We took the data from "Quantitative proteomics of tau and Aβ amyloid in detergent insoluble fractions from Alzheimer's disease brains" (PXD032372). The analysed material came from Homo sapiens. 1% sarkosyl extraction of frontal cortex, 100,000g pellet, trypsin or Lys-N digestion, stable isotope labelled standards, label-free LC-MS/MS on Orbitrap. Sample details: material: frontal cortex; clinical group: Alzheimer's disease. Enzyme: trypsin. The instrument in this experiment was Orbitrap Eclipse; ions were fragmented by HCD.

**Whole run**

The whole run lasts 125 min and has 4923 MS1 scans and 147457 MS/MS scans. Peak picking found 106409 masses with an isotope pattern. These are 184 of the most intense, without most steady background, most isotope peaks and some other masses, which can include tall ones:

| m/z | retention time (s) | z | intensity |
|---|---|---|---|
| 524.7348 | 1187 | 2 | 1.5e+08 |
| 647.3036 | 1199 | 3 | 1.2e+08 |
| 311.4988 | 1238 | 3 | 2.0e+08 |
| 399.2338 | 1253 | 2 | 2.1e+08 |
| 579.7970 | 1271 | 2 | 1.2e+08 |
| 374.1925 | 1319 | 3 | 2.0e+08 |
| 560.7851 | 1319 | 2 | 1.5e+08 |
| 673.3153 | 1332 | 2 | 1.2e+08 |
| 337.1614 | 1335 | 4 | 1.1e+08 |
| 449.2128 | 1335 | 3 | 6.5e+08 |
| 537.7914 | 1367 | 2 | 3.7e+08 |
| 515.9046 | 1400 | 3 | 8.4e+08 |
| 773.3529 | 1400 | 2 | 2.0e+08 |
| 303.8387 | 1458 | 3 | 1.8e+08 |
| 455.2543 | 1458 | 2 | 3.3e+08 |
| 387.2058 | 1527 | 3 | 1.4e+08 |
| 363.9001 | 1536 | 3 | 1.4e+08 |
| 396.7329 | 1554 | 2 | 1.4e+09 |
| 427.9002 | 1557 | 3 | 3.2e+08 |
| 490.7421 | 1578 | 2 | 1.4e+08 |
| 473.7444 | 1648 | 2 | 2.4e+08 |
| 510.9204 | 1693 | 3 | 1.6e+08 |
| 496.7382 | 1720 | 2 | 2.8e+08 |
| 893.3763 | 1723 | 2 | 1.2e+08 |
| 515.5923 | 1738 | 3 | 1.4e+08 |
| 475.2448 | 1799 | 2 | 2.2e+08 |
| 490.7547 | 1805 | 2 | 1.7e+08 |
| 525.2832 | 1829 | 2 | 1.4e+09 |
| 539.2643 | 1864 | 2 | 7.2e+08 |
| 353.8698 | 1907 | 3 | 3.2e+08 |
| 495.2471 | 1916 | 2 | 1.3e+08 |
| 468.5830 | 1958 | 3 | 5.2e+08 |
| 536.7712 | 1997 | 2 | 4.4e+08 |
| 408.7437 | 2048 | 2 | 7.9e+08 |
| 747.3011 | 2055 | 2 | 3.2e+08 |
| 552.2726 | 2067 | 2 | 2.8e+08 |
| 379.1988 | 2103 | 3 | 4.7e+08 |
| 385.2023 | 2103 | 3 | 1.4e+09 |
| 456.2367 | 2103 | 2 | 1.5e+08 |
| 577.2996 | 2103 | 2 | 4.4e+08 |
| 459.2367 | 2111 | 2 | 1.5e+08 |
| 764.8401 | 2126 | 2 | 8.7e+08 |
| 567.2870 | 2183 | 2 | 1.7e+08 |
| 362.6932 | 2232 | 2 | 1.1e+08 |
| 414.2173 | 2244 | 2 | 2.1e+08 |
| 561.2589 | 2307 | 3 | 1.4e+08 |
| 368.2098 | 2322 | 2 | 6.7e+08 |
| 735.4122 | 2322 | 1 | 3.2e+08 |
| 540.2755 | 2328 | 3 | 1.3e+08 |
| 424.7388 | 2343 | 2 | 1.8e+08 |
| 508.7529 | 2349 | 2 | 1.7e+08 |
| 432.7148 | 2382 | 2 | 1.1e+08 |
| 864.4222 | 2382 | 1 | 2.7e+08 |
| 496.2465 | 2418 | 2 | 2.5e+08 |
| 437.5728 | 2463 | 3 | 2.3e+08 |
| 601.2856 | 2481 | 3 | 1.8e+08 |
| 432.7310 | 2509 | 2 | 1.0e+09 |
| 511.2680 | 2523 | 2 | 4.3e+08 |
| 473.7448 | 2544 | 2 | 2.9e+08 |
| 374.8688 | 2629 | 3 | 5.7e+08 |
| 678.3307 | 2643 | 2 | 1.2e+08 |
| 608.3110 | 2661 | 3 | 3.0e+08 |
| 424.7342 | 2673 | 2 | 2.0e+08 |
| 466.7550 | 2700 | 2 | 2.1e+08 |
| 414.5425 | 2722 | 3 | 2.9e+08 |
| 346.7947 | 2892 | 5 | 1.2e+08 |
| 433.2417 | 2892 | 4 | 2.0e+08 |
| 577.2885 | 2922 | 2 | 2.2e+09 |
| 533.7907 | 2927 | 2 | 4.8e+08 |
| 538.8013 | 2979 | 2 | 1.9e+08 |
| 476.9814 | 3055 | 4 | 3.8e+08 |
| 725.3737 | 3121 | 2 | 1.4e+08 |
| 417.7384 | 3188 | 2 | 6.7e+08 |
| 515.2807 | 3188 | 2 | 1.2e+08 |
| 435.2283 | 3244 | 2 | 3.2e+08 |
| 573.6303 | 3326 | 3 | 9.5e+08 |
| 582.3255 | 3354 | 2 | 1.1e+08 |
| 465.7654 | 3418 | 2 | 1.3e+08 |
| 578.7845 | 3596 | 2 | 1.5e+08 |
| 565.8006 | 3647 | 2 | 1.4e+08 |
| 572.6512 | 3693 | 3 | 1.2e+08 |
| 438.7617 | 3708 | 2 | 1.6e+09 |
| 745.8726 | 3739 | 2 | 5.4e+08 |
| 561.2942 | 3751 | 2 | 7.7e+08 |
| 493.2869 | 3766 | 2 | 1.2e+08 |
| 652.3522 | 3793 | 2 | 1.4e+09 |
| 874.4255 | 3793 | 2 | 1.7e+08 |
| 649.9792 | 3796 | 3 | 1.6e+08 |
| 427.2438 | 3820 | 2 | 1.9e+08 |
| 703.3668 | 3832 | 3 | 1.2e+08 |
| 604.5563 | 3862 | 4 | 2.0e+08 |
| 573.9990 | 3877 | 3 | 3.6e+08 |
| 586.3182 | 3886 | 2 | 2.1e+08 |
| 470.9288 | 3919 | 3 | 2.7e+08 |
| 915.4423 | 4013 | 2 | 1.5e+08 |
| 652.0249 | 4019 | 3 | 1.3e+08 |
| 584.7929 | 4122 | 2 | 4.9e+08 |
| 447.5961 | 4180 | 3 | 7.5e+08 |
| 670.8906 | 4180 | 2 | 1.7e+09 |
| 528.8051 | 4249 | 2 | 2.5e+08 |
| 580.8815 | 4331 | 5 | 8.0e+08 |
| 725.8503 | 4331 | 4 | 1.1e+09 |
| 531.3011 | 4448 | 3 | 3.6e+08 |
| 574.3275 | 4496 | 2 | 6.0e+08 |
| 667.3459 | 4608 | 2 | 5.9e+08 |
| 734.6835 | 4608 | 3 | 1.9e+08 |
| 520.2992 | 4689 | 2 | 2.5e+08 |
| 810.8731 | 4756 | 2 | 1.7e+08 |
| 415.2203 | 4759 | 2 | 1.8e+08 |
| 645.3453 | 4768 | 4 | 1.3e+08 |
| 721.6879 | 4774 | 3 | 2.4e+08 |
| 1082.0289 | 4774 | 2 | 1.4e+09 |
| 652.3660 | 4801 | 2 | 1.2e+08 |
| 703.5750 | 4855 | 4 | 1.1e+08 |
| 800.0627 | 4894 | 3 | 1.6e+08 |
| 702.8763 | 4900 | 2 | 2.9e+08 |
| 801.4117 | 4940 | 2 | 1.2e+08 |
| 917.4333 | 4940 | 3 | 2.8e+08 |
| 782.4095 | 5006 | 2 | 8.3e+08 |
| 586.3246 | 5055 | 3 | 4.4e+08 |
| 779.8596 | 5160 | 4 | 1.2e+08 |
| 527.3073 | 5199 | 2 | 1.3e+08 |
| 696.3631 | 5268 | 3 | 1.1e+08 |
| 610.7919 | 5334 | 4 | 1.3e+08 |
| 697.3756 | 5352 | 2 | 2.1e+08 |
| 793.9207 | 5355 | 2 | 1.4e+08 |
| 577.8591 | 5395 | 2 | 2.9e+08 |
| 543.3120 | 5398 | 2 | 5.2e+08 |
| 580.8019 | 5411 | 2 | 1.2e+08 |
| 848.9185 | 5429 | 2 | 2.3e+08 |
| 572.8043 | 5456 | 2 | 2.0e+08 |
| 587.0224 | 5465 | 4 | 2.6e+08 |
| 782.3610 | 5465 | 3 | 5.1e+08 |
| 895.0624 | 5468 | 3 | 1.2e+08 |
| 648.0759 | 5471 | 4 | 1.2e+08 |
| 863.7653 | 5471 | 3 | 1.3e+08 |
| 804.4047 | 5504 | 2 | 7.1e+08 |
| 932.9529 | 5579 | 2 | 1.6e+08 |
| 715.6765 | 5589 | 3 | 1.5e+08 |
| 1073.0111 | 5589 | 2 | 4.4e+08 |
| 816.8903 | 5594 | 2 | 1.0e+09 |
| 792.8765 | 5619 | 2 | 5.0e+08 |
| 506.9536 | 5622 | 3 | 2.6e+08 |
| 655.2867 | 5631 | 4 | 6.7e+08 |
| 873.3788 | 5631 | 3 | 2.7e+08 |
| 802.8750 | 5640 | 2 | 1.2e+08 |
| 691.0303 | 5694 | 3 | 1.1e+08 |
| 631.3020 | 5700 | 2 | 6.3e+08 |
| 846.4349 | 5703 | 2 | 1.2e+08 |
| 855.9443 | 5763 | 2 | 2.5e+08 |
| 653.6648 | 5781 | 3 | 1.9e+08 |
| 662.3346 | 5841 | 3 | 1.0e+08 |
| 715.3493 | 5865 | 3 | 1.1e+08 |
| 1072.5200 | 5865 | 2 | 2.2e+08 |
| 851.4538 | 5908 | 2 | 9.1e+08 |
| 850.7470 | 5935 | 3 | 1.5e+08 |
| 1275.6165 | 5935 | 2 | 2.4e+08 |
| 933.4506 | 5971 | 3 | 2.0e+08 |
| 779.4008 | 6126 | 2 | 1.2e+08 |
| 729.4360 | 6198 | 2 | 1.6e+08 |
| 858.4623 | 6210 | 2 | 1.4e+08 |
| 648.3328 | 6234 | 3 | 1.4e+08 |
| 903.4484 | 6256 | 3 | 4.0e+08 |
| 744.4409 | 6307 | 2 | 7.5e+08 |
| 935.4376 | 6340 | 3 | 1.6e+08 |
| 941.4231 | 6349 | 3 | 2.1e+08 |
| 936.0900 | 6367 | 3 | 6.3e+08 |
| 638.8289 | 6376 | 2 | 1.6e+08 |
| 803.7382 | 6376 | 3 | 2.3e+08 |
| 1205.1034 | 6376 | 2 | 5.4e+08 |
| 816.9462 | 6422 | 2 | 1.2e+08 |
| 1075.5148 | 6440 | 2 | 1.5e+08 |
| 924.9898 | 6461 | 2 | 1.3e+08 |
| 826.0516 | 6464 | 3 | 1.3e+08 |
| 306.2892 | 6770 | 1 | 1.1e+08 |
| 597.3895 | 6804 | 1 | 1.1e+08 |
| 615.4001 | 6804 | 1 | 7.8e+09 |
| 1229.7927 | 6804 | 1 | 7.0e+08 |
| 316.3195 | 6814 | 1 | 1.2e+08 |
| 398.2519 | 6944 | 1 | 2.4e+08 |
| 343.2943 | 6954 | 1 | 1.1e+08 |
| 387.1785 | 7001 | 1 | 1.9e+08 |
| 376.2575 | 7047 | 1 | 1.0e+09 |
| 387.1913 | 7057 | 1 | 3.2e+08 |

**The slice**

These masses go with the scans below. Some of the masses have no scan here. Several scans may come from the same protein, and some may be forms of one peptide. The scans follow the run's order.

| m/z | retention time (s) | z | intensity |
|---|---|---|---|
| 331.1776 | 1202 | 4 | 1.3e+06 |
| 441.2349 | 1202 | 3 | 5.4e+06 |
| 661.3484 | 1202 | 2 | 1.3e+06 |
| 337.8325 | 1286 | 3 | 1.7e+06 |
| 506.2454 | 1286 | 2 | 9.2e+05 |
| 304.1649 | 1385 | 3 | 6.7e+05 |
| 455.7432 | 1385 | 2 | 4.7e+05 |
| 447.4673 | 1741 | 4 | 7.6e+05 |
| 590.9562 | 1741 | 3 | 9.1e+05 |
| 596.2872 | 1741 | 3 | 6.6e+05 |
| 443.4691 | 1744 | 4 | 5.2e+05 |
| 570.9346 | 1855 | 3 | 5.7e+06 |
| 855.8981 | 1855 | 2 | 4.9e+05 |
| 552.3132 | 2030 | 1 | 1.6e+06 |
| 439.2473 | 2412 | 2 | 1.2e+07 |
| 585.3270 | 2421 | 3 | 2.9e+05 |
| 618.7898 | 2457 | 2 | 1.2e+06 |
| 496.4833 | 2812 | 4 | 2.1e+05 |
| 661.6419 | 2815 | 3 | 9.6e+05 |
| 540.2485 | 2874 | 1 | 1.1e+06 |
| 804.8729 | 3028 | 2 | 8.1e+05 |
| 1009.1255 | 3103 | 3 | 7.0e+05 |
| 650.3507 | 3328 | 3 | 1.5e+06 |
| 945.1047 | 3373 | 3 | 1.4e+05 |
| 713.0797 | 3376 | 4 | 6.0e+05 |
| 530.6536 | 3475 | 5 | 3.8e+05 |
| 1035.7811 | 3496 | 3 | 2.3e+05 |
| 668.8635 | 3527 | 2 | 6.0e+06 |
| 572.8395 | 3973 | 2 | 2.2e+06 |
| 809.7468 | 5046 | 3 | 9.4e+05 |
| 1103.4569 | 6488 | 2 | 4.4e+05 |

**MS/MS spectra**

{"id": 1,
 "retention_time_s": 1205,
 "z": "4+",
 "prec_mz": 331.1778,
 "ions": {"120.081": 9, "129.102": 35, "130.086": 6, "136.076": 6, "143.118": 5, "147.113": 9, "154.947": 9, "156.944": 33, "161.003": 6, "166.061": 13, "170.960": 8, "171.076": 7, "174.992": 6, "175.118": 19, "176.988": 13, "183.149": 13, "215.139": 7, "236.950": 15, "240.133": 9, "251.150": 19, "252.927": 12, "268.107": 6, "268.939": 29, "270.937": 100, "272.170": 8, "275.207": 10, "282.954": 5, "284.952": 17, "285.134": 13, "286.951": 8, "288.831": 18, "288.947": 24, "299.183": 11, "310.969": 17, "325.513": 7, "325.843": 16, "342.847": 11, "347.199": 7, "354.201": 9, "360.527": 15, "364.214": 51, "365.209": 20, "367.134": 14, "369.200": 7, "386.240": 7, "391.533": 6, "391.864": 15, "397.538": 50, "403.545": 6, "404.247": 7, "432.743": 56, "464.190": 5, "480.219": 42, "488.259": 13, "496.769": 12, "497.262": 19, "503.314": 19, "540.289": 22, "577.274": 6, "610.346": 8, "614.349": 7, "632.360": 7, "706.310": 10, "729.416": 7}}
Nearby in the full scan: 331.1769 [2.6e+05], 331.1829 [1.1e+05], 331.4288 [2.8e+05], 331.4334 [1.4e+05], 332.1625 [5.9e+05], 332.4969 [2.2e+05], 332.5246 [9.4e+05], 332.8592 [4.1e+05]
Proposed peptides:
  IESQHGIERPR [secure, 99%]
From: Protein piccolo (PCLO, Q9Y6V0)
Fragment annotation:
y(7)++ 432.743
y(6)++ 364.214
y(9)++ 540.289
y(1) 175.118
y(7)+++ 288.831
y(9)+++ 360.527
y(8)-NH3++ 488.259
y(8)++ 496.769
y(2) 272.170
a(2) 215.139
y(10)+++ 403.545
b(5)-H2O 577.274

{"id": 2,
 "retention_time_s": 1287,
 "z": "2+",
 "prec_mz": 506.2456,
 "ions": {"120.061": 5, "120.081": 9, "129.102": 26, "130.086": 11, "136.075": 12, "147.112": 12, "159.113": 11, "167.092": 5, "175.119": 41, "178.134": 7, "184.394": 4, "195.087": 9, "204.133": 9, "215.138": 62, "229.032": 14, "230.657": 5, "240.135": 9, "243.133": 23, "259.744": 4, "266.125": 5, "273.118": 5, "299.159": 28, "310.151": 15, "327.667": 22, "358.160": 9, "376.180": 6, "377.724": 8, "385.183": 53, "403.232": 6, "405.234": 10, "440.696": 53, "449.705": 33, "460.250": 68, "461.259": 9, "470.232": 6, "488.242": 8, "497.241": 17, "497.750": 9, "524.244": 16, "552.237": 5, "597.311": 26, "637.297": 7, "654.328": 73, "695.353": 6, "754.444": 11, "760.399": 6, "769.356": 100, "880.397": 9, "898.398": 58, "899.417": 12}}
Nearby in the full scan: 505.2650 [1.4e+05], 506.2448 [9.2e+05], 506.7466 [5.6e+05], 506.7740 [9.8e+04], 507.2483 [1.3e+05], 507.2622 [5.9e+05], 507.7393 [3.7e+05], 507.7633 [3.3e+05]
Proposed peptides:
  LEN(deam)GHGLDR [secure, 99%]
From: Protein piccolo (PCLO, Q9Y6V0)
Fragment annotation:
y(7) 769.356
y(6) 654.328
y(4) 460.250
a(2) 215.138
y(8) 898.398
y(7)++ 385.183
y(8)-H2O++ 440.696
y(1) 175.119
y(8)++ 449.705
y(5)++ 299.159
y(5) 597.311
b(2) 243.133
y(6)++ 327.667
precursor-H2O++ 497.241
a(5) 524.244
y(8)-H2O 880.397
internal GH 195.087
b(3) 358.160
y(6)-NH3 637.297
y(7)-H2O++ 376.180
y(3) 403.232
b(5) 552.237
y(2)-NH3 273.118
internal GH-CO 167.092

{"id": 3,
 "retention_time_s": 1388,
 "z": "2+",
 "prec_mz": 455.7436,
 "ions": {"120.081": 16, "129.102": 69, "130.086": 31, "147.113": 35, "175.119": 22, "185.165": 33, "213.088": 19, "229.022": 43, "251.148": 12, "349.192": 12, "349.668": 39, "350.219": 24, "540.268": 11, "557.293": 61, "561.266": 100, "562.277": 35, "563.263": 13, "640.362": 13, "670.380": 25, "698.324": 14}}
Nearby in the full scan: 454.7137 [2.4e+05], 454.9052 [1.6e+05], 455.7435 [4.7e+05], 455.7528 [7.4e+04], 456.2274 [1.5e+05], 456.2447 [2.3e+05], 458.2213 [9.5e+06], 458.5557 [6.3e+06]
Proposed peptides:
  VLHPDMAK [secure, 98%]
From: Protein piccolo (PCLO, Q9Y6V0)
Fragment annotation:
y(5) 561.266
y(1)-H2O 129.102
y(6)++ 349.668
y(1) 147.113
a(2) 185.165
y(1)-NH3 130.086
b(3) 350.219
internal PD 213.088
y(6) 698.324
y(3) 349.192
internal LH 251.148

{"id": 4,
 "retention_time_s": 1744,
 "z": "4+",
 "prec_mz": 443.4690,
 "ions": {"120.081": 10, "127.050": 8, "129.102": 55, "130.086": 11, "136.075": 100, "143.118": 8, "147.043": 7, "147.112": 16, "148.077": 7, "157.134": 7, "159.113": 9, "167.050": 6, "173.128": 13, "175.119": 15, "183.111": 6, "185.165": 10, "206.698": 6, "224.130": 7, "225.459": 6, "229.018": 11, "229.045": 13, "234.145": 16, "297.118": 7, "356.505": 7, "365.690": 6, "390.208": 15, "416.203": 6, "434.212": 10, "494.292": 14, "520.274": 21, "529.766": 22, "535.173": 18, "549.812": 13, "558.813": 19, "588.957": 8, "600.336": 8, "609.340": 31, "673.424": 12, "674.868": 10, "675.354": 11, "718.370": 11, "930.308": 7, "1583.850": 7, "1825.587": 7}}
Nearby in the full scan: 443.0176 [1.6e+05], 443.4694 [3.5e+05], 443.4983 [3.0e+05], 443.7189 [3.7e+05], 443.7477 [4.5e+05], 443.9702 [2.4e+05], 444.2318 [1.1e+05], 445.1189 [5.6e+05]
Proposed peptides:
  YGDSMTEADKTKPLSK [secure, 99%]
From: Protein piccolo (PCLO, Q9Y6V0)
Fragment annotation:
Imm-Y 136.075
y(1)-H2O 129.102
y(11)++ 609.340
y(10)++ 558.813
y(2) 234.145
y(1) 147.112
y(9)++ 494.292
y(10)-H2O++ 549.812
y(6) 673.424
y(1)-NH3 130.086
y(13)++ 718.370
y(12)++ 674.868
y(11)-H2O++ 600.336

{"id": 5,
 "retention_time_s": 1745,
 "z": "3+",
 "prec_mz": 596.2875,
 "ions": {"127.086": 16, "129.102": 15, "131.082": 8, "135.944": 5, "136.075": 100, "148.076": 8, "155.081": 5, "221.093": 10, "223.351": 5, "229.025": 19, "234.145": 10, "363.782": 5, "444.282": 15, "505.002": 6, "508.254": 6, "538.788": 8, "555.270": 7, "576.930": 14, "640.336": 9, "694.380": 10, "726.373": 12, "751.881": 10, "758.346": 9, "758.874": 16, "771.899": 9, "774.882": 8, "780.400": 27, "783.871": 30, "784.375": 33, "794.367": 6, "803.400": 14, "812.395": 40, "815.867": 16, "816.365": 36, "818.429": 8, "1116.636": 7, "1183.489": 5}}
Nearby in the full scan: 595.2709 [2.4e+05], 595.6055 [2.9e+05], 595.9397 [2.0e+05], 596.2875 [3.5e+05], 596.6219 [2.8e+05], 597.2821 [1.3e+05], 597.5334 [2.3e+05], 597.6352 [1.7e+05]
Proposed peptides:
  YGDSM(ox)TEADKTKPLSK [probable, 90%]
From: Protein piccolo (PCLO, Q9Y6V0)
Fragment annotation:
Imm-Y 136.075
y(15)++ 812.395
y(15)-CH4SO++ 780.400
y(1)-H2O 129.102
y(4) 444.282
y(15)-H2O++ 803.400
y(13)++ 726.373
y(13)-CH4SO++ 694.380
b(2) 221.093
y(2) 234.145
y(14)-H2O++ 774.882
y(10) 1116.636

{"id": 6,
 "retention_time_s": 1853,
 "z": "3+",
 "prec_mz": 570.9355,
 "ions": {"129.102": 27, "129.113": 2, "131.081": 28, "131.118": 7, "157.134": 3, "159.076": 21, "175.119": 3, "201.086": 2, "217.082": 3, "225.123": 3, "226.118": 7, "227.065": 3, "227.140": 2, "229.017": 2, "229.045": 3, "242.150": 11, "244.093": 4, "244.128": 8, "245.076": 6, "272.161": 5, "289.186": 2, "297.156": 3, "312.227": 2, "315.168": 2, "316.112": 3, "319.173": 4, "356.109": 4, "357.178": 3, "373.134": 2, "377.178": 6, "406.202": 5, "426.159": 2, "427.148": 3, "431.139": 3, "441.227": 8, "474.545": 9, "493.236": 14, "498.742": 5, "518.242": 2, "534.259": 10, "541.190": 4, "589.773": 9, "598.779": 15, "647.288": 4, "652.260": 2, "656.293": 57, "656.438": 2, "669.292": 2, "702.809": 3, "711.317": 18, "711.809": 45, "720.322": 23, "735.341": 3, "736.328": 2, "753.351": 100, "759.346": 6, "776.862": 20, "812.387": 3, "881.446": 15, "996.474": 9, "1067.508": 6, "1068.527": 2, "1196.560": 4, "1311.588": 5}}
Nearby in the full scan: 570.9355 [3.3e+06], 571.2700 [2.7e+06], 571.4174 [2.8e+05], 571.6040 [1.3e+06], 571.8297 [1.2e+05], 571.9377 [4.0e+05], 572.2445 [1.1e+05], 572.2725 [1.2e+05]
Proposed peptides:
  SALQDEADKPYSSGSR [secure, 99%]
From: Protein piccolo (PCLO, Q9Y6V0)
Fragment annotation:
y(7) 753.351
y(6) 656.293
y(13)-NH3++ 711.809
a(2) 131.081
y(13)++ 720.322
b(2) 159.076
y(14)++ 776.862
y(13)-H2O++ 711.317
y(8) 881.446
y(11)++ 598.779
y(5) 493.236
internal LQ 242.150
y(10)++ 534.259
y(9) 996.474
y(11)-H2O++ 589.773
y(8)++ 441.227
internal DK 244.128
internal DE 245.076
y(10) 1067.508
y(7)++ 377.178
b(3) 272.161
y(12) 1311.588
y(9)++ 498.742
y(4) 406.202
y(3) 319.173
y(11) 1196.560
y(12)-H2O++ 647.288
internal QD 244.093
y(1) 175.119
y(7)-H2O 735.341
internal DEAD 431.139
internal DEA 316.112
internal DE-H2O 227.065
internal LQD 357.178
y(15)++ 812.387
internal DE-CO 217.082
internal QDE 373.134
Imm-R 129.113
y(7)-NH3 736.328
y(14)+++ 518.242
internal EA 201.086
internal ADK 315.168

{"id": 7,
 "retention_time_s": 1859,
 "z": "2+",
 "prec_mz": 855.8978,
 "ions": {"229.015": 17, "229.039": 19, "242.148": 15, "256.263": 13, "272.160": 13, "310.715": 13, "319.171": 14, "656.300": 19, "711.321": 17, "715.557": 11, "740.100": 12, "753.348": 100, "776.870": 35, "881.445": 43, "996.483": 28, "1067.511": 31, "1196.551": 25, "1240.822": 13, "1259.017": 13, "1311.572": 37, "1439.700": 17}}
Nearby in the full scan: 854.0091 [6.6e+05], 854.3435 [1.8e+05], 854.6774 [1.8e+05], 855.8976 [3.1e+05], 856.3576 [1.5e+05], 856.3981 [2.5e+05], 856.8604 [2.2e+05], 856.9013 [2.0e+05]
Same neutral mass as scan 6, in a different charge state and at about the same time. Shared peaks include that scan's y(6), y(7), y(8), y(9), y(10), y(11), y(12) and y(14)++.
Proposed peptides:
  SALQDEADKPYSSGSR [secure, 99%]
From: Protein piccolo (PCLO, Q9Y6V0)
Fragment annotation:
y(7) 753.348
y(8) 881.445
y(12) 1311.572
y(14)++ 776.870
y(10) 1067.511
y(9) 996.483
y(11) 1196.551
y(6) 656.300
y(13)-H2O++ 711.321
internal LQ 242.148
y(3) 319.171
b(3) 272.160

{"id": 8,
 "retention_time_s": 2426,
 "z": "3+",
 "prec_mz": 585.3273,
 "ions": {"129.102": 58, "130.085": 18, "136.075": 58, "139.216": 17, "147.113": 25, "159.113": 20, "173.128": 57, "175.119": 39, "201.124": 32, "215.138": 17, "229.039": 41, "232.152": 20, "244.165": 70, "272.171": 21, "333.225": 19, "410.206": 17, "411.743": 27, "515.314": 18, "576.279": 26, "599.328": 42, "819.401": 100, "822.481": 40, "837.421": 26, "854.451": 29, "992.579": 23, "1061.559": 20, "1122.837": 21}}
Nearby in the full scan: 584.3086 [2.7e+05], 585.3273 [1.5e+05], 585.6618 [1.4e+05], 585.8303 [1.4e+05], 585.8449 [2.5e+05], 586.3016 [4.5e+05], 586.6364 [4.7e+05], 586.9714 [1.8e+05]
Proposed peptides:
  KRPTPLEIGYSSHLR [probable, 90%]
From: Protein piccolo (PCLO, Q9Y6V0)
Fragment annotation:
y(7) 819.401
Imm-Y 136.075
y(5) 599.328
b(7) 822.481
y(1) 175.119
b(7)++ 411.743
b(9) 992.579
y(7)++ 410.206

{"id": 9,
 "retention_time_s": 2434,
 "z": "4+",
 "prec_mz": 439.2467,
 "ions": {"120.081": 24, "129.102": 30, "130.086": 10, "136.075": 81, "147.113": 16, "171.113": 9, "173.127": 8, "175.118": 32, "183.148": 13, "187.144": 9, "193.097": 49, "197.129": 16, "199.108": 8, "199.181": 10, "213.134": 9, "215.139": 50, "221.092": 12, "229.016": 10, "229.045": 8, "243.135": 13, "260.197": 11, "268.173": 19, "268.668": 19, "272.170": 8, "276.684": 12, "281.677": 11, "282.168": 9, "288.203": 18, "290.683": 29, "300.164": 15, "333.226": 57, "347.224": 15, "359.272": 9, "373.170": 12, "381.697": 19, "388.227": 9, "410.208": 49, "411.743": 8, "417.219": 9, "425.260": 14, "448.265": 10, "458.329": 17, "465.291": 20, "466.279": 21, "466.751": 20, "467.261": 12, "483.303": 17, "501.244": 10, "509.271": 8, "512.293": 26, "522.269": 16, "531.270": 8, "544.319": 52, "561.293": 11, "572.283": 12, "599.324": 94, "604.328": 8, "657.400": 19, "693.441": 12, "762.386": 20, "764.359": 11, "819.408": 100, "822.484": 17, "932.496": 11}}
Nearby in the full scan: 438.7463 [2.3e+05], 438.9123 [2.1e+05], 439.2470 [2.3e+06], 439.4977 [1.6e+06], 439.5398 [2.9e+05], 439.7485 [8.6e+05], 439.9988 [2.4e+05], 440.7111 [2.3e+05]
Same neutral mass as scan 8, at another charge and at about the same time. Shared peaks include that scan's b(7), b(7)++, y(1), y(5), y(7) and y(7)++.
Proposed peptides:
  KRPTPLEIGYSSHLR [secure, 99%]
From: Protein piccolo (PCLO, Q9Y6V0)
Fragment annotation:
y(7) 819.408
y(5) 599.324
Imm-Y 136.075
internal LE-CO 215.139
y(7)++ 410.208
internal GY-CO 193.097
y(1) 175.118
b(5)++ 290.683
y(4) 512.293
b(4)-NH3 466.279
y(8)++ 466.751
y(6) 762.386
b(4)-H2O 465.291
b(2)-NH3 268.173
y(6)++ 381.697
y(2) 288.203
b(4) 483.303
b(7) 822.484
y(9)-H2O++ 522.269
b(6)++ 347.224
y(5)++ 300.164
y(3) 425.260
internal LE 243.135
b(6) 693.441
internal GY 221.092
b(5)-H2O++ 281.677
y(8) 932.496
y(3)++ 213.134
b(5)-NH3++ 282.168
internal IG 171.113
y(9)++ 531.270
b(7)++ 411.743
internal PT 199.108

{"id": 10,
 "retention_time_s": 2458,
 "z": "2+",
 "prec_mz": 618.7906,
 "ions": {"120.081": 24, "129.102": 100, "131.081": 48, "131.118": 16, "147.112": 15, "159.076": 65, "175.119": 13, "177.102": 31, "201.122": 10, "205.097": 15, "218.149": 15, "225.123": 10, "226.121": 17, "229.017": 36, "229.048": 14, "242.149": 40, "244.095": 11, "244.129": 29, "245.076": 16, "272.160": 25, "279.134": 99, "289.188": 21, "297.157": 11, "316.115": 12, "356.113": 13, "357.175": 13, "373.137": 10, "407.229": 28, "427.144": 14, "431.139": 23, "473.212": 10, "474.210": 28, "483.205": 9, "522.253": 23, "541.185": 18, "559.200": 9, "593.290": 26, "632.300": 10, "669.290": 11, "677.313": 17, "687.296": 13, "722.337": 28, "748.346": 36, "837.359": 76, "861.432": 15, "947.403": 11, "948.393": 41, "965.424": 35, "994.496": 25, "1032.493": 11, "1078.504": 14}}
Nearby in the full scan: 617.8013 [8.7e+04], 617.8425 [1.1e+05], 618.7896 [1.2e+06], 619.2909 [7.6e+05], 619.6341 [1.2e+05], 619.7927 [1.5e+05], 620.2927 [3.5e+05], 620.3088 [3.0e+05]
Compared with scan 7, this peptide measures about 474.21 Da lighter. The peaks in common include that scan's b(3). Shifted by that mass: scan 7's y(7) to 279.134 (y(2) here), y(8) to 407.229 (y(3) here), y(10) to 593.290 (y(5) here), y(11) to 722.337 (y(6) here), y(12) to 837.359 (y(7) here).
Proposed peptides:
  SALQDEADKPY [secure, 99%]
From: Protein piccolo (PCLO, Q9Y6V0)
Fragment annotation:
y(2) 279.134
y(7) 837.359
b(2) 159.076
a(2) 131.081
y(8)-NH3 948.393
internal LQ 242.149
y(8) 965.424
internal DK 244.129
y(8)-H2O++ 474.210
y(6) 722.337
y(3) 407.229
y(5) 593.290
b(3) 272.160
y(4) 522.253
internal DEAD 431.139
internal DE 245.076
y(9) 1078.504
internal LQD 357.175
internal DEA 316.115
y(8)-H2O 947.403
internal QDE 373.137

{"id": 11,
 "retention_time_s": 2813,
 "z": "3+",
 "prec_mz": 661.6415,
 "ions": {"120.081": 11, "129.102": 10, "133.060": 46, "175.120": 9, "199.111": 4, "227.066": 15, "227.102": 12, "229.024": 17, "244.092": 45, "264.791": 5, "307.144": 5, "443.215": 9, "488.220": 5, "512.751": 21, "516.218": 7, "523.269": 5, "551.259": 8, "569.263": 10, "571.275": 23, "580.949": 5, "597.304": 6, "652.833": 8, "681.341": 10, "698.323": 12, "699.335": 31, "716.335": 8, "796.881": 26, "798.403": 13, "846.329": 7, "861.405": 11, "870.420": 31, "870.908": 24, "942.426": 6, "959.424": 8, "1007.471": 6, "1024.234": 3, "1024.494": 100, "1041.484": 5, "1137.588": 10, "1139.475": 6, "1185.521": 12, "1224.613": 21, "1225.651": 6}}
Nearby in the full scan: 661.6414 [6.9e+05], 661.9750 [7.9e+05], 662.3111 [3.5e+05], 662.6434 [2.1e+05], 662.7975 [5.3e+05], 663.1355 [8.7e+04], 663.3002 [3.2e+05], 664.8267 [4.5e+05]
Proposed peptides:
  DQFGSSHSLPEVQQHMR [secure, 99%]
From: Protein piccolo (PCLO, Q9Y6V0)
Fragment annotation:
y(8) 1024.494
b(2) 244.092
y(15)++ 870.420
y(5) 699.335
y(14)++ 796.881
y(4) 571.275
y(8)++ 512.751
y(10) 1224.613
b(2)-NH3 227.066
y(6) 798.403
b(11) 1185.521
internal PE 227.102
b(13)-NH3++ 698.323
Imm-F 120.081
y(15)-H2O++ 861.405
y(11)++ 681.341
y(9) 1137.588
y(1) 175.120
y(3) 443.215
y(12)-NH3++ 716.335
b(9) 959.424
b(8) 846.329
y(8)-NH3 1007.471

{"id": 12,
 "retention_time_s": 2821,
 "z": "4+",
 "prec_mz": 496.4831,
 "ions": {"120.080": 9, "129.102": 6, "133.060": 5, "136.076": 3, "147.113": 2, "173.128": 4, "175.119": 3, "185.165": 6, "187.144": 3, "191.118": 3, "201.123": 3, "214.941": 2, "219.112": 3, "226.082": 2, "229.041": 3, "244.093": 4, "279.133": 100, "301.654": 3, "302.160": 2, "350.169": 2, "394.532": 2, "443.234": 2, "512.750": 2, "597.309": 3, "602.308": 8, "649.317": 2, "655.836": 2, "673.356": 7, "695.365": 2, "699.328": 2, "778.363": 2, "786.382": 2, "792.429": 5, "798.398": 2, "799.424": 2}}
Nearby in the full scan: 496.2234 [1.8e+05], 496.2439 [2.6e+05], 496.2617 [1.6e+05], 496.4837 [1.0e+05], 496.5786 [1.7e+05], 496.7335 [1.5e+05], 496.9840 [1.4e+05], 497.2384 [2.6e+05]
Same neutral mass as scan 11, at another charge and at about the same time. Recurring here: scan 11's b(2), y(1), y(5), y(6) and y(8)++.
Proposed peptides:
  DQFGSSHSLPEVQQHMR [probable, 90%]
From: Protein piccolo (PCLO, Q9Y6V0)
Fragment annotation:
Imm-F 120.080
b(2) 244.093
y(1) 175.119
b(2)-H2O 226.082
y(6) 798.398
y(5) 699.328
y(5)++ 350.169
y(8)++ 512.750

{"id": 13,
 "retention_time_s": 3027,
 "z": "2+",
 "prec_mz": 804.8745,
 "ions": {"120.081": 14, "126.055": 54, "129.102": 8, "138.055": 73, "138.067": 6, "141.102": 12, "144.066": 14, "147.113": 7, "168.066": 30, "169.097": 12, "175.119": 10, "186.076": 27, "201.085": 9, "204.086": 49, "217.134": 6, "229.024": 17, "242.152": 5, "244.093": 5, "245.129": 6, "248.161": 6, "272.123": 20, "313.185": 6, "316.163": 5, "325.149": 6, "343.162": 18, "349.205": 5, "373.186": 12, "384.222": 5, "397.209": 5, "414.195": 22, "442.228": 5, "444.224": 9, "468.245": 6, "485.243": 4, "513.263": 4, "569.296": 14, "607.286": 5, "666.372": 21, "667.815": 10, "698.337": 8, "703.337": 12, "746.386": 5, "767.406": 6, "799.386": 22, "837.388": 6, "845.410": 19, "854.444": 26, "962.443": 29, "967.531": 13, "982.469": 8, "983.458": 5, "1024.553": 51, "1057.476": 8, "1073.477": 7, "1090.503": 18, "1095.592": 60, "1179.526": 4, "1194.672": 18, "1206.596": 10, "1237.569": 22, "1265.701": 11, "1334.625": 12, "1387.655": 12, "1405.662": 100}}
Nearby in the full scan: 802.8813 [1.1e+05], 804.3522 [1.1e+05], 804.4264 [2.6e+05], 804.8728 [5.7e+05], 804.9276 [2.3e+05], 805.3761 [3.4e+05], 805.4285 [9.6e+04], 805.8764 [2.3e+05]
Proposed peptides:
  APFQYTEGYTTK with O-linked sugar of composition HexNAc1 (+203.079 Da); the site is not settled [probable, 90%]
From: Protein piccolo (PCLO, Q9Y6V0)
Fragment annotation:
Y0 1405.662
oxonium HexNAc fragment 138.055
oxonium HexNAc 204.086
oxonium HexNAc-2H2O 168.066
y(8) 962.443
oxonium HexNAc-H2O 186.076
y(10) 1237.569
y(7) 799.386
y(9) 1090.503
oxonium HexNAc fragment 144.066
y(5) 569.296
Imm-F 120.081
a(2) 141.102
y(11) 1334.625
internal PFQ 373.186
Y0++ 703.337
b(2) 169.097
y(11)++ 667.815
b(4) 444.224
y(1)-H2O 129.102
y(6) 698.337
b(9) 1057.476
y(9)-NH3 1073.477
y(1) 147.113
b(7) 837.388
internal PF 245.129
internal PF-CO 217.134
y(2) 248.161
b(5) 607.286
b(3) 316.163
y(3) 349.205

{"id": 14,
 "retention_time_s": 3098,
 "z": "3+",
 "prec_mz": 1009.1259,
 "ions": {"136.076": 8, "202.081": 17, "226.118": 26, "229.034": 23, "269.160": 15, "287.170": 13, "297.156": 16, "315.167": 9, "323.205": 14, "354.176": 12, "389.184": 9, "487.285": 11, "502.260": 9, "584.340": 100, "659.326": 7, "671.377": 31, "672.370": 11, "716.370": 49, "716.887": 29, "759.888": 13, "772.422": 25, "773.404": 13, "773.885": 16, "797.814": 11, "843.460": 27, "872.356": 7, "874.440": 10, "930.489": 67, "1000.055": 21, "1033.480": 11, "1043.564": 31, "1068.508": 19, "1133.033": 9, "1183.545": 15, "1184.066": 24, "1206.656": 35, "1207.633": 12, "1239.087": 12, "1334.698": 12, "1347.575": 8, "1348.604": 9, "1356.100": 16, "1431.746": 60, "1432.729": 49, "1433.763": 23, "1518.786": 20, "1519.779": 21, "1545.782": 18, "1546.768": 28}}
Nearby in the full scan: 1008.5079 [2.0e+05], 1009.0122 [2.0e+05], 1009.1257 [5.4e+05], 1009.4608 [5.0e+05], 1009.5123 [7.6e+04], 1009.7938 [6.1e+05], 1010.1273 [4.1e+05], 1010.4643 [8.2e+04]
Proposed peptides:
  GGSLGC(cam)QTEADSDTQSPQYLSATSPPKDK [secure, 99%]
From: Protein piccolo (PCLO, Q9Y6V0)
Fragment annotation:
y(5) 584.340
y(9) 930.489
y(13) 1431.746
y(13)++ 716.370
y(11) 1206.656
y(6) 671.377
y(10) 1043.564
y(8) 843.460
internal PQ 226.118
y(7) 772.422
y(14) iso1 1519.779
y(14) 1518.786
y(20)++ 1068.508
b(3) 202.081
y(25)++ 1356.100
b(4)-H2O 297.156
y(22)++ 1183.545
internal PPK 323.205
a(4) 287.170
y(14)++ 759.888
y(12) 1334.698
b(5)-H2O 354.176
y(23)-NH3++ 1239.087
y(4) 487.285
y(16)++ 874.440
b(4) 315.167
internal PQY 389.184
y(21)++ 1133.033
y(25)-NH3++ 1347.575
Imm-Y 136.076
b(9)-H2O 872.356
y(12)-NH3++ 659.326

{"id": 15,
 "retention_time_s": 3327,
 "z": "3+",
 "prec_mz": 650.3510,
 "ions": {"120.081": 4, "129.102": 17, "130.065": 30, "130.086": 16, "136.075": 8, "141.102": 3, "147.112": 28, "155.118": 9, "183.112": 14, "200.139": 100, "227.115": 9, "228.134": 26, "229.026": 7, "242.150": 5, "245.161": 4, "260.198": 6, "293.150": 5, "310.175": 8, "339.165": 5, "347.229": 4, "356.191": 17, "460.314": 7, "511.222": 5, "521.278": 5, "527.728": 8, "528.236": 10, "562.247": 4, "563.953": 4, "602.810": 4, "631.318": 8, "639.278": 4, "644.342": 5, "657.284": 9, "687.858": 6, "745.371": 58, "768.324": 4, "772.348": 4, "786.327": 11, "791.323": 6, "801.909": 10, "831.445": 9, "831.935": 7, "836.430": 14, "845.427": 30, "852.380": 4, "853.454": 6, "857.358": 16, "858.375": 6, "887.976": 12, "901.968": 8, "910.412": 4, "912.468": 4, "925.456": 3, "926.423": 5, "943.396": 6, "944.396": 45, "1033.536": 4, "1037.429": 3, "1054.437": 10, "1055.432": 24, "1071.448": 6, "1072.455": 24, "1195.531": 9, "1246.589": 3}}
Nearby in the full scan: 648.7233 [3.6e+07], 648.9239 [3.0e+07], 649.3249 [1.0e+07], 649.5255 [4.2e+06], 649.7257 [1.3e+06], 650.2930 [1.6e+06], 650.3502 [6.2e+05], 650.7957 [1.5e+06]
Proposed peptides:
  SRPSSRPSSVYGLDLSIK [secure, 99%]
From: Protein piccolo (PCLO, Q9Y6V0)
Fragment annotation:
b(14)++ 745.371
b(16)++ 845.427
y(1) 147.112
y(1)-H2O 129.102
y(1)-NH3 130.086
b(16)-H2O++ 836.430
b(15)++ 801.909
b(2)-NH3 227.115
Imm-Y 136.075
b(12)++ 631.318
b(17)++ 901.968
y(4) 460.314
y(16)++ 853.454
y(2) 260.198
b(13)++ 687.858
precursor-H2O+++ 644.342
b(10)++ 521.278
y(3) 347.229
b(11)++ 602.810
b(9)-NH3 925.456

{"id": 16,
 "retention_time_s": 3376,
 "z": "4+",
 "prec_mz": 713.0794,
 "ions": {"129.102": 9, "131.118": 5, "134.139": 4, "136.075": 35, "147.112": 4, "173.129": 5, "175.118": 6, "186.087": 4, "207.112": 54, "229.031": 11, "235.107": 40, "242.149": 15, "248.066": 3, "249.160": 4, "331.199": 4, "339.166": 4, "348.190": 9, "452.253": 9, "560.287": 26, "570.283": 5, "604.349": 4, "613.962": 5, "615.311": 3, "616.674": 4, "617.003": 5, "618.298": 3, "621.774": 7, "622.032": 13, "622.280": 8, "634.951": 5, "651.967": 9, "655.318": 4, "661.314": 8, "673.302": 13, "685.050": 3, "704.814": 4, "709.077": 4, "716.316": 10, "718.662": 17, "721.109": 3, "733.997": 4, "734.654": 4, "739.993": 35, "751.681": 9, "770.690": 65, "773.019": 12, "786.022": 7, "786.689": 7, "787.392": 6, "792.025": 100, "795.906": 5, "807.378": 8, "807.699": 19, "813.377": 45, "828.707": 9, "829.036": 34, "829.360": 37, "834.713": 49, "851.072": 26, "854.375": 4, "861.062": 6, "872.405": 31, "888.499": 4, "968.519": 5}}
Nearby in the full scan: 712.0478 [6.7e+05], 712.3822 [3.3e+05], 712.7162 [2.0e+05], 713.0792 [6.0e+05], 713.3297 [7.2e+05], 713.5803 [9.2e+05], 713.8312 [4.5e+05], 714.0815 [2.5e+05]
Proposed peptides:
  AYLQGVAEDRDYM(ox)SDSEVSSTRPTR [secure, 99%]
From: Protein piccolo (PCLO, Q9Y6V0)
Fragment annotation:
y(21)+++ 792.025
a(2) 207.112
y(22)+++ 834.713
b(2) 235.107
y(19)+++ 739.993
Imm-Y 136.075
y(23)+++ 872.405
y(10)++ 560.287
internal LQ 242.149
y(17)+++ 673.302
y(20)+++ 773.019
y(18)+++ 716.316
y(8)++ 452.253
b(3) 348.190
y(12)++ 661.314
y(14)-H2O++ 807.378
y(1) 175.118
y(7)-NH3 787.392
y(16)+++ 634.951
internal QG 186.087
b(6)-NH3 615.311

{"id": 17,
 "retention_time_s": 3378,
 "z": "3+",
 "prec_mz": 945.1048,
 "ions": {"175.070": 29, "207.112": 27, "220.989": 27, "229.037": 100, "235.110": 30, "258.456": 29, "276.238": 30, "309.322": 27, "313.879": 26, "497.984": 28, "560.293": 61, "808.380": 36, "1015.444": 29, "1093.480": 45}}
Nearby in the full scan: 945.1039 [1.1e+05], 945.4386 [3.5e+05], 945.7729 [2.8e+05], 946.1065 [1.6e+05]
Proposed peptides:
  AYLQGVAEDRDYMSDSEVSSTRPTR [uncertain, 60%]
From: Protein piccolo (PCLO, Q9Y6V0), if the peptide is right
Fragment annotation:
y(10)++ 560.293
b(20)-H2O++ 1093.480
y(14)++ 808.380
b(2) 235.110
internal SS 175.070
b(18)++ 1015.444
a(2) 207.112

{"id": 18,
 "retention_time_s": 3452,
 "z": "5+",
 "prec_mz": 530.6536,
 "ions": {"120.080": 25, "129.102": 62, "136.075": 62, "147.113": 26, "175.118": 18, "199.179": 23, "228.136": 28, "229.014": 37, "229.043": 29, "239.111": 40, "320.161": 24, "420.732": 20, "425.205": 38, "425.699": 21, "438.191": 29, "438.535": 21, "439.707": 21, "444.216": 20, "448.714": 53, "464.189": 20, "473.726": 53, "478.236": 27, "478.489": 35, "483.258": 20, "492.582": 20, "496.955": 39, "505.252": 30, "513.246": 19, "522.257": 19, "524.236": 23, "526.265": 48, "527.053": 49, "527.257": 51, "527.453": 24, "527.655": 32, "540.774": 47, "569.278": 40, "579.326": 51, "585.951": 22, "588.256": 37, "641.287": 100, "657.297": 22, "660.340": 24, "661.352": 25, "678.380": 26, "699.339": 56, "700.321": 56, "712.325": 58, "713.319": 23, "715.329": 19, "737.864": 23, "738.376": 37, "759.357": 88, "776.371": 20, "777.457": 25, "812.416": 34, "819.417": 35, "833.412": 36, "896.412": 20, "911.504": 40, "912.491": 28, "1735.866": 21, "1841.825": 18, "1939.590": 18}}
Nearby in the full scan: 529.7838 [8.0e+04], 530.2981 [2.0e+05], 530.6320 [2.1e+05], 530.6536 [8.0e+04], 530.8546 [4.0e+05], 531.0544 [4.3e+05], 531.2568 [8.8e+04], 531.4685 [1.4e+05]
Proposed peptides:
  RGTESLDHLAGLSHYYHADTSYR [secure, 99%]
From: Protein piccolo (PCLO, Q9Y6V0)
Fragment annotation:
y(5) 641.287
b(7) 759.357
Imm-Y 136.075
y(6) 712.325
b(8)++ 448.714
precursor-NH3^5 527.257
precursor-H2O^5 527.053
y(4) 526.265
b(10)++ 540.774
b(11)++ 569.278
y(3) 425.205
y(9)++ 588.256
b(15)++ 819.417
precursor-NH3^5 iso2 527.655
b(9)++ 505.252
y(10)+++ 438.191
b(13)-H2O++ 660.340
precursor-NH3^5 iso1 527.453
b(14)++ 737.864
b(8)-H2O++ 439.707
internal HYY 464.189
b(8) 896.412
b(4) 444.216
b(5)-H2O 513.246
y(1) 175.118

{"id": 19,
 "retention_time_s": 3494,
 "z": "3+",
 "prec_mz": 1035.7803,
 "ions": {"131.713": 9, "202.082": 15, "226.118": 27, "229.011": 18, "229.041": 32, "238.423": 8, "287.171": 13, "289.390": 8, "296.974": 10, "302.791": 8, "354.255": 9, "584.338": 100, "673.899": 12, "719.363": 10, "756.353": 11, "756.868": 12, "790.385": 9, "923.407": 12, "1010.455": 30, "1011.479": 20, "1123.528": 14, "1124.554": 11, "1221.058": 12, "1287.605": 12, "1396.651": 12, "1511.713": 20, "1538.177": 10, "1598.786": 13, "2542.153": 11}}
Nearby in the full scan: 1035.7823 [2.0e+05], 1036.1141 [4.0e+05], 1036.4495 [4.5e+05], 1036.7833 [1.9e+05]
Compared with scan 14, this peptide measures about 79.96 Da heavier. The peaks in common include scan 14's b(3) and y(5). Moved by the same mass, divided by the ion's charge: scan 14's y(8) to 923.407, y(9) to 1010.455, y(10) to 1123.528, y(13) to 1511.713, y(13)++ to 756.353.
Proposed peptides:
  GGSLGC(cam)QTEADSDTQSPQYLSATS(ph)PPKDK [uncertain, 50%]
From: Protein piccolo (PCLO, Q9Y6V0), if the peptide is right
Fragment annotation:
y(5) 584.338
y(9) 1010.455
internal PQ 226.118
y(13) 1511.713
b(3) 202.082
y(10) 1123.528
y(8) 923.407
y(12)-H2O 1396.651
y(13)++ 756.353

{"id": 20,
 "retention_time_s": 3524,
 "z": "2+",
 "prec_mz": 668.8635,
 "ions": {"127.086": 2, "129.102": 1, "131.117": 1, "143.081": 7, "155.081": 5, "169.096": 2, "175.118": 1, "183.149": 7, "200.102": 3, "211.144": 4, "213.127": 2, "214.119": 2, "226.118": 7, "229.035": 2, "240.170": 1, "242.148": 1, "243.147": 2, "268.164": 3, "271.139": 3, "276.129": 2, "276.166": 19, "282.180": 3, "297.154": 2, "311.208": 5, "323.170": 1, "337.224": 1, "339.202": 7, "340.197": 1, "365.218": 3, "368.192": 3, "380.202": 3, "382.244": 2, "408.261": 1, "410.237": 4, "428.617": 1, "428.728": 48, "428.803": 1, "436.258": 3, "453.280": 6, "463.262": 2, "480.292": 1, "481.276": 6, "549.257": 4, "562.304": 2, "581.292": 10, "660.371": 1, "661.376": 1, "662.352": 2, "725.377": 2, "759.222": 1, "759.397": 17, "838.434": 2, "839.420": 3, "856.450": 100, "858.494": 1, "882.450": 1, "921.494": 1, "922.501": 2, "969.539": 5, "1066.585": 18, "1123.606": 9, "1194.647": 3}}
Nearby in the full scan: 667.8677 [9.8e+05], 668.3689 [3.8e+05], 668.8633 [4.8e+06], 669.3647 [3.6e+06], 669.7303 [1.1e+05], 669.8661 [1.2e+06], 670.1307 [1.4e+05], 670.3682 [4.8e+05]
Proposed peptides:
  AAAGPLPPISADTR [secure, 99%]
From: Protein piccolo (PCLO, Q9Y6V0)
Fragment annotation:
y(8) 856.450
y(8)++ 428.728
y(2) 276.166
y(10) 1066.585
y(7) 759.397
internal PPISAD 581.292
y(11) 1123.606
b(2) 143.081
internal PL-CO 183.149
internal AGP 226.118
internal AGPL 339.202
a(6) 453.280
b(6) 481.276
y(9) 969.539
internal GP 155.081
internal PL 211.144
y(5) 549.257
internal GPLP 365.218
y(7)++ 380.202
y(8)-NH3 839.420
internal GPL 268.164
y(12) 1194.647
b(5) 368.192
internal AAG 200.102
b(4) 271.139
b(3) 214.119
y(8)-H2O 838.434
b(6)-H2O 463.262
internal GP-CO 127.086
internal AAGP 297.154
y(11)++ 562.304
a(5) 340.197
y(1) 175.118

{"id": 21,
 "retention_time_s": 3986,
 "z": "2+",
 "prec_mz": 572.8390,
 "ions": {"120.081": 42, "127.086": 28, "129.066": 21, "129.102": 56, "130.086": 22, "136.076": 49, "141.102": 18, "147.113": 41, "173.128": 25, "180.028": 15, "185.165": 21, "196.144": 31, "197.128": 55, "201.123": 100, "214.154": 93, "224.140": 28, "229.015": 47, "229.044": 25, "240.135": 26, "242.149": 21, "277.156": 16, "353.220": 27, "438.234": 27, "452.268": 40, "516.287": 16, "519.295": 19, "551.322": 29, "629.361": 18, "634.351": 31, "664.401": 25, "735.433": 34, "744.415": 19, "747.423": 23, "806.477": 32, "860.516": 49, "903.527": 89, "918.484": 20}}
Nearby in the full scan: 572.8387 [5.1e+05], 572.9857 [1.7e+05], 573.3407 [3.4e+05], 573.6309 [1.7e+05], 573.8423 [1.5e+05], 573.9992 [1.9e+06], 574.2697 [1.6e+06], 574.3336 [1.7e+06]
Proposed peptides:
  QLPAAILYQK [secure, 99%]
From: Protein piccolo (PCLO, Q9Y6V0)
Fragment annotation:
a(2) 214.154
y(8) 903.527
y(1)-H2O 129.102
Imm-Y 136.076
y(1) 147.113
y(8)++ 452.268
y(6) 735.433
y(7) 806.477
y(4) 551.322
b(2)-H2O 224.140
internal LPAA 353.220
y(3) 438.234
internal PAA 240.135
y(5) 664.401
y(1)-NH3 130.086
b(2) 242.149
internal PAAILY 629.361
internal LY 277.156

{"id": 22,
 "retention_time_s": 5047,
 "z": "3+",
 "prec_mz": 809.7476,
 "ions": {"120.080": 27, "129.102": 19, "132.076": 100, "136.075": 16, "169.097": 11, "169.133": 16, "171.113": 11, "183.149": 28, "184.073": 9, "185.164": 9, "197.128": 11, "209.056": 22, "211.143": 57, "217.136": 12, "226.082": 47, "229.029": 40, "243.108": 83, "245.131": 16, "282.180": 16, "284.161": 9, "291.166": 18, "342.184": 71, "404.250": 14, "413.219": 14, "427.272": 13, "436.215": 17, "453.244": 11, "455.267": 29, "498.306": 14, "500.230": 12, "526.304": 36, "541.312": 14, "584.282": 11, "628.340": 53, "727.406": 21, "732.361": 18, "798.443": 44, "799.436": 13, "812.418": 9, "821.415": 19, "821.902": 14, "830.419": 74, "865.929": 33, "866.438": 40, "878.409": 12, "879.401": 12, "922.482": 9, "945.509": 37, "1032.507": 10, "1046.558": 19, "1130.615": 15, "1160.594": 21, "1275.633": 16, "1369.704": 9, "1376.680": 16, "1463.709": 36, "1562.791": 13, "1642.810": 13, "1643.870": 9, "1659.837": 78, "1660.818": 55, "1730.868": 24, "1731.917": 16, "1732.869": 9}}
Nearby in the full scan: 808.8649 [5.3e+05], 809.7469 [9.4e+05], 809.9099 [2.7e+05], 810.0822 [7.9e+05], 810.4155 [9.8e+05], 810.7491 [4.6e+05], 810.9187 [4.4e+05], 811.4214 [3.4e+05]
Proposed peptides:
  NQPLMIAPVSTDNTFAVSHLGSK [secure, 99%]
From: Protein piccolo (PCLO, Q9Y6V0)
Fragment annotation:
b(2) 243.108
y(16) 1659.837
y(16)++ 830.419
internal PLM 342.184
internal PL 211.143
y(6) 628.340
b(2)-NH3 226.082
y(8) 798.443
y(17)++ iso1 866.438
y(9) 945.509
internal PLMIA 526.304
y(14) 1463.709
y(17)++ 865.929
internal PLMI 455.267
internal PL-CO 183.149
Imm-F 120.080
y(17) 1730.868
y(11) 1160.594
y(7) 727.406
y(16)-H2O++ 821.415
y(10) 1046.558
y(1)-H2O 129.102
y(14)++ 732.361
y(3) 291.166
b(4)-NH3 436.215
y(13) 1376.680
internal LM 245.131
internal PV-CO 169.133
y(12) 1275.633
internal IAP 282.180
internal MIAP 413.219
y(5) 541.312
y(16)-NH3++ 821.902
y(4) 404.250
y(15) 1562.791
y(16)-NH3 1642.810
internal LM-CO 217.136
internal PV 197.128
b(5) 584.282
internal AP 169.097
b(4) 453.244
internal AV 171.113
internal PVS 284.161
y(18)++ 922.482

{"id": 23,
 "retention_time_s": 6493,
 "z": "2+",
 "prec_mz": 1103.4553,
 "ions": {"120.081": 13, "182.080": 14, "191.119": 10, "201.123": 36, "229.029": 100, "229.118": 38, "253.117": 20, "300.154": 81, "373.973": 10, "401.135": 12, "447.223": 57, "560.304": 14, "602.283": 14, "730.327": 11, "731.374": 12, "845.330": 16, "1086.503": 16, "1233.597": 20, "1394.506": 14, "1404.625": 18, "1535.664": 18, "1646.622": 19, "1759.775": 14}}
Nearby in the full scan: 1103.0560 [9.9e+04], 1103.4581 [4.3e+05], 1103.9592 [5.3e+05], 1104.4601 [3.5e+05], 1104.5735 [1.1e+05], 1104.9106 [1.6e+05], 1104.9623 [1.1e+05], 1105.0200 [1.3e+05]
Proposed peptides:
  DIAFIMDDFQHAMSDSEAY [probable, 90%]
From: Protein piccolo (PCLO, Q9Y6V0)
Fragment annotation:
b(3) 300.154
b(4) 447.223
b(2) 229.118
a(2) 201.123
y(2) 253.117
y(14) 1646.622
b(12) 1404.625
b(13) 1535.664
y(1) 182.080
b(5) 560.304
Imm-F 120.081

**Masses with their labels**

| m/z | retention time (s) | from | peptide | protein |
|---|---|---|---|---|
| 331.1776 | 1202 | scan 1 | IESQHGIERPR | PCLO |
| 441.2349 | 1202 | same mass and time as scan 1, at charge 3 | IESQHGIERPR | PCLO |
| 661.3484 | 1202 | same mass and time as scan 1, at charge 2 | IESQHGIERPR | PCLO |
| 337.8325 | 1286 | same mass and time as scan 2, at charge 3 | LEN(deam)GHGLDR | PCLO |
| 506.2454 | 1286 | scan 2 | LEN(deam)GHGLDR | PCLO |
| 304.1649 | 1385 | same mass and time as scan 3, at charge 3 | VLHPDMAK | PCLO |
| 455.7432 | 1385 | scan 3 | VLHPDMAK | PCLO |
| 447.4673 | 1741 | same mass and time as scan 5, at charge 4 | YGDSM(ox)TEADKTKPLSK | PCLO |
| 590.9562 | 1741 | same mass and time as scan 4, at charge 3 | YGDSMTEADKTKPLSK | PCLO |
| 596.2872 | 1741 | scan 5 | YGDSM(ox)TEADKTKPLSK | PCLO |
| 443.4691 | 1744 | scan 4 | YGDSMTEADKTKPLSK | PCLO |
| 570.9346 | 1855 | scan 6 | SALQDEADKPYSSGSR | PCLO |
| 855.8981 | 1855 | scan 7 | SALQDEADKPYSSGSR | PCLO |
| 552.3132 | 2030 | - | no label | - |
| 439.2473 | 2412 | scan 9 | KRPTPLEIGYSSHLR | PCLO |
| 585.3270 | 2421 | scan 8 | KRPTPLEIGYSSHLR | PCLO |
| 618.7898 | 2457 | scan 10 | SALQDEADKPY | PCLO |
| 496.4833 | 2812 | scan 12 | DQFGSSHSLPEVQQHMR | PCLO |
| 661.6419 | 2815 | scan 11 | DQFGSSHSLPEVQQHMR | PCLO |
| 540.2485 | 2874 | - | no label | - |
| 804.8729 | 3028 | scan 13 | APFQYTEGYTTK plus O-linked sugar of composition HexNAc1 (+203.079 Da), site not determined | PCLO |
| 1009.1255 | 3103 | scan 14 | GGSLGC(cam)QTEADSDTQSPQYLSATSPPKDK | PCLO |
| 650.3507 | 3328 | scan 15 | SRPSSRPSSVYGLDLSIK | PCLO |
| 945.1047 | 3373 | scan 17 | AYLQGVAEDRDYMSDSEVSSTRPTR (uncertain) | PCLO, if the peptide is right |
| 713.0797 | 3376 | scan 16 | AYLQGVAEDRDYM(ox)SDSEVSSTRPTR | PCLO |
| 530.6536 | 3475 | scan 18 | RGTESLDHLAGLSHYYHADTSYR | PCLO |
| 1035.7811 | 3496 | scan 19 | GGSLGC(cam)QTEADSDTQSPQYLSATS(ph)PPKDK (uncertain) | PCLO, if the peptide is right |
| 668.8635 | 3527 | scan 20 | AAAGPLPPISADTR | PCLO |
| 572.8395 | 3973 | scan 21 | QLPAAILYQK | PCLO |
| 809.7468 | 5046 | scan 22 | NQPLMIAPVSTDNTFAVSHLGSK | PCLO |
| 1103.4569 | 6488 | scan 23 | DIAFIMDDFQHAMSDSEAY | PCLO |

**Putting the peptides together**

- Scans 1, 2, 3, 4, 5, 6, 7, 8, 9, 10, 11, 12, 13, 14, 15, 16, 18, 20, 21, 22 and 23: 17 peptides of Protein piccolo (PCLO, Q9Y6V0). These scans cover residues 3497-3512, 3562-3605, 3656-3663, 3695-3706, 3822-3857, 3983-4005, 4134-4156, 4178-4187, 4273-4306, 4376-4406, 4417-4435 and 4453-4461 of its 5142 residues. Scans 17 and 19 may belong here too.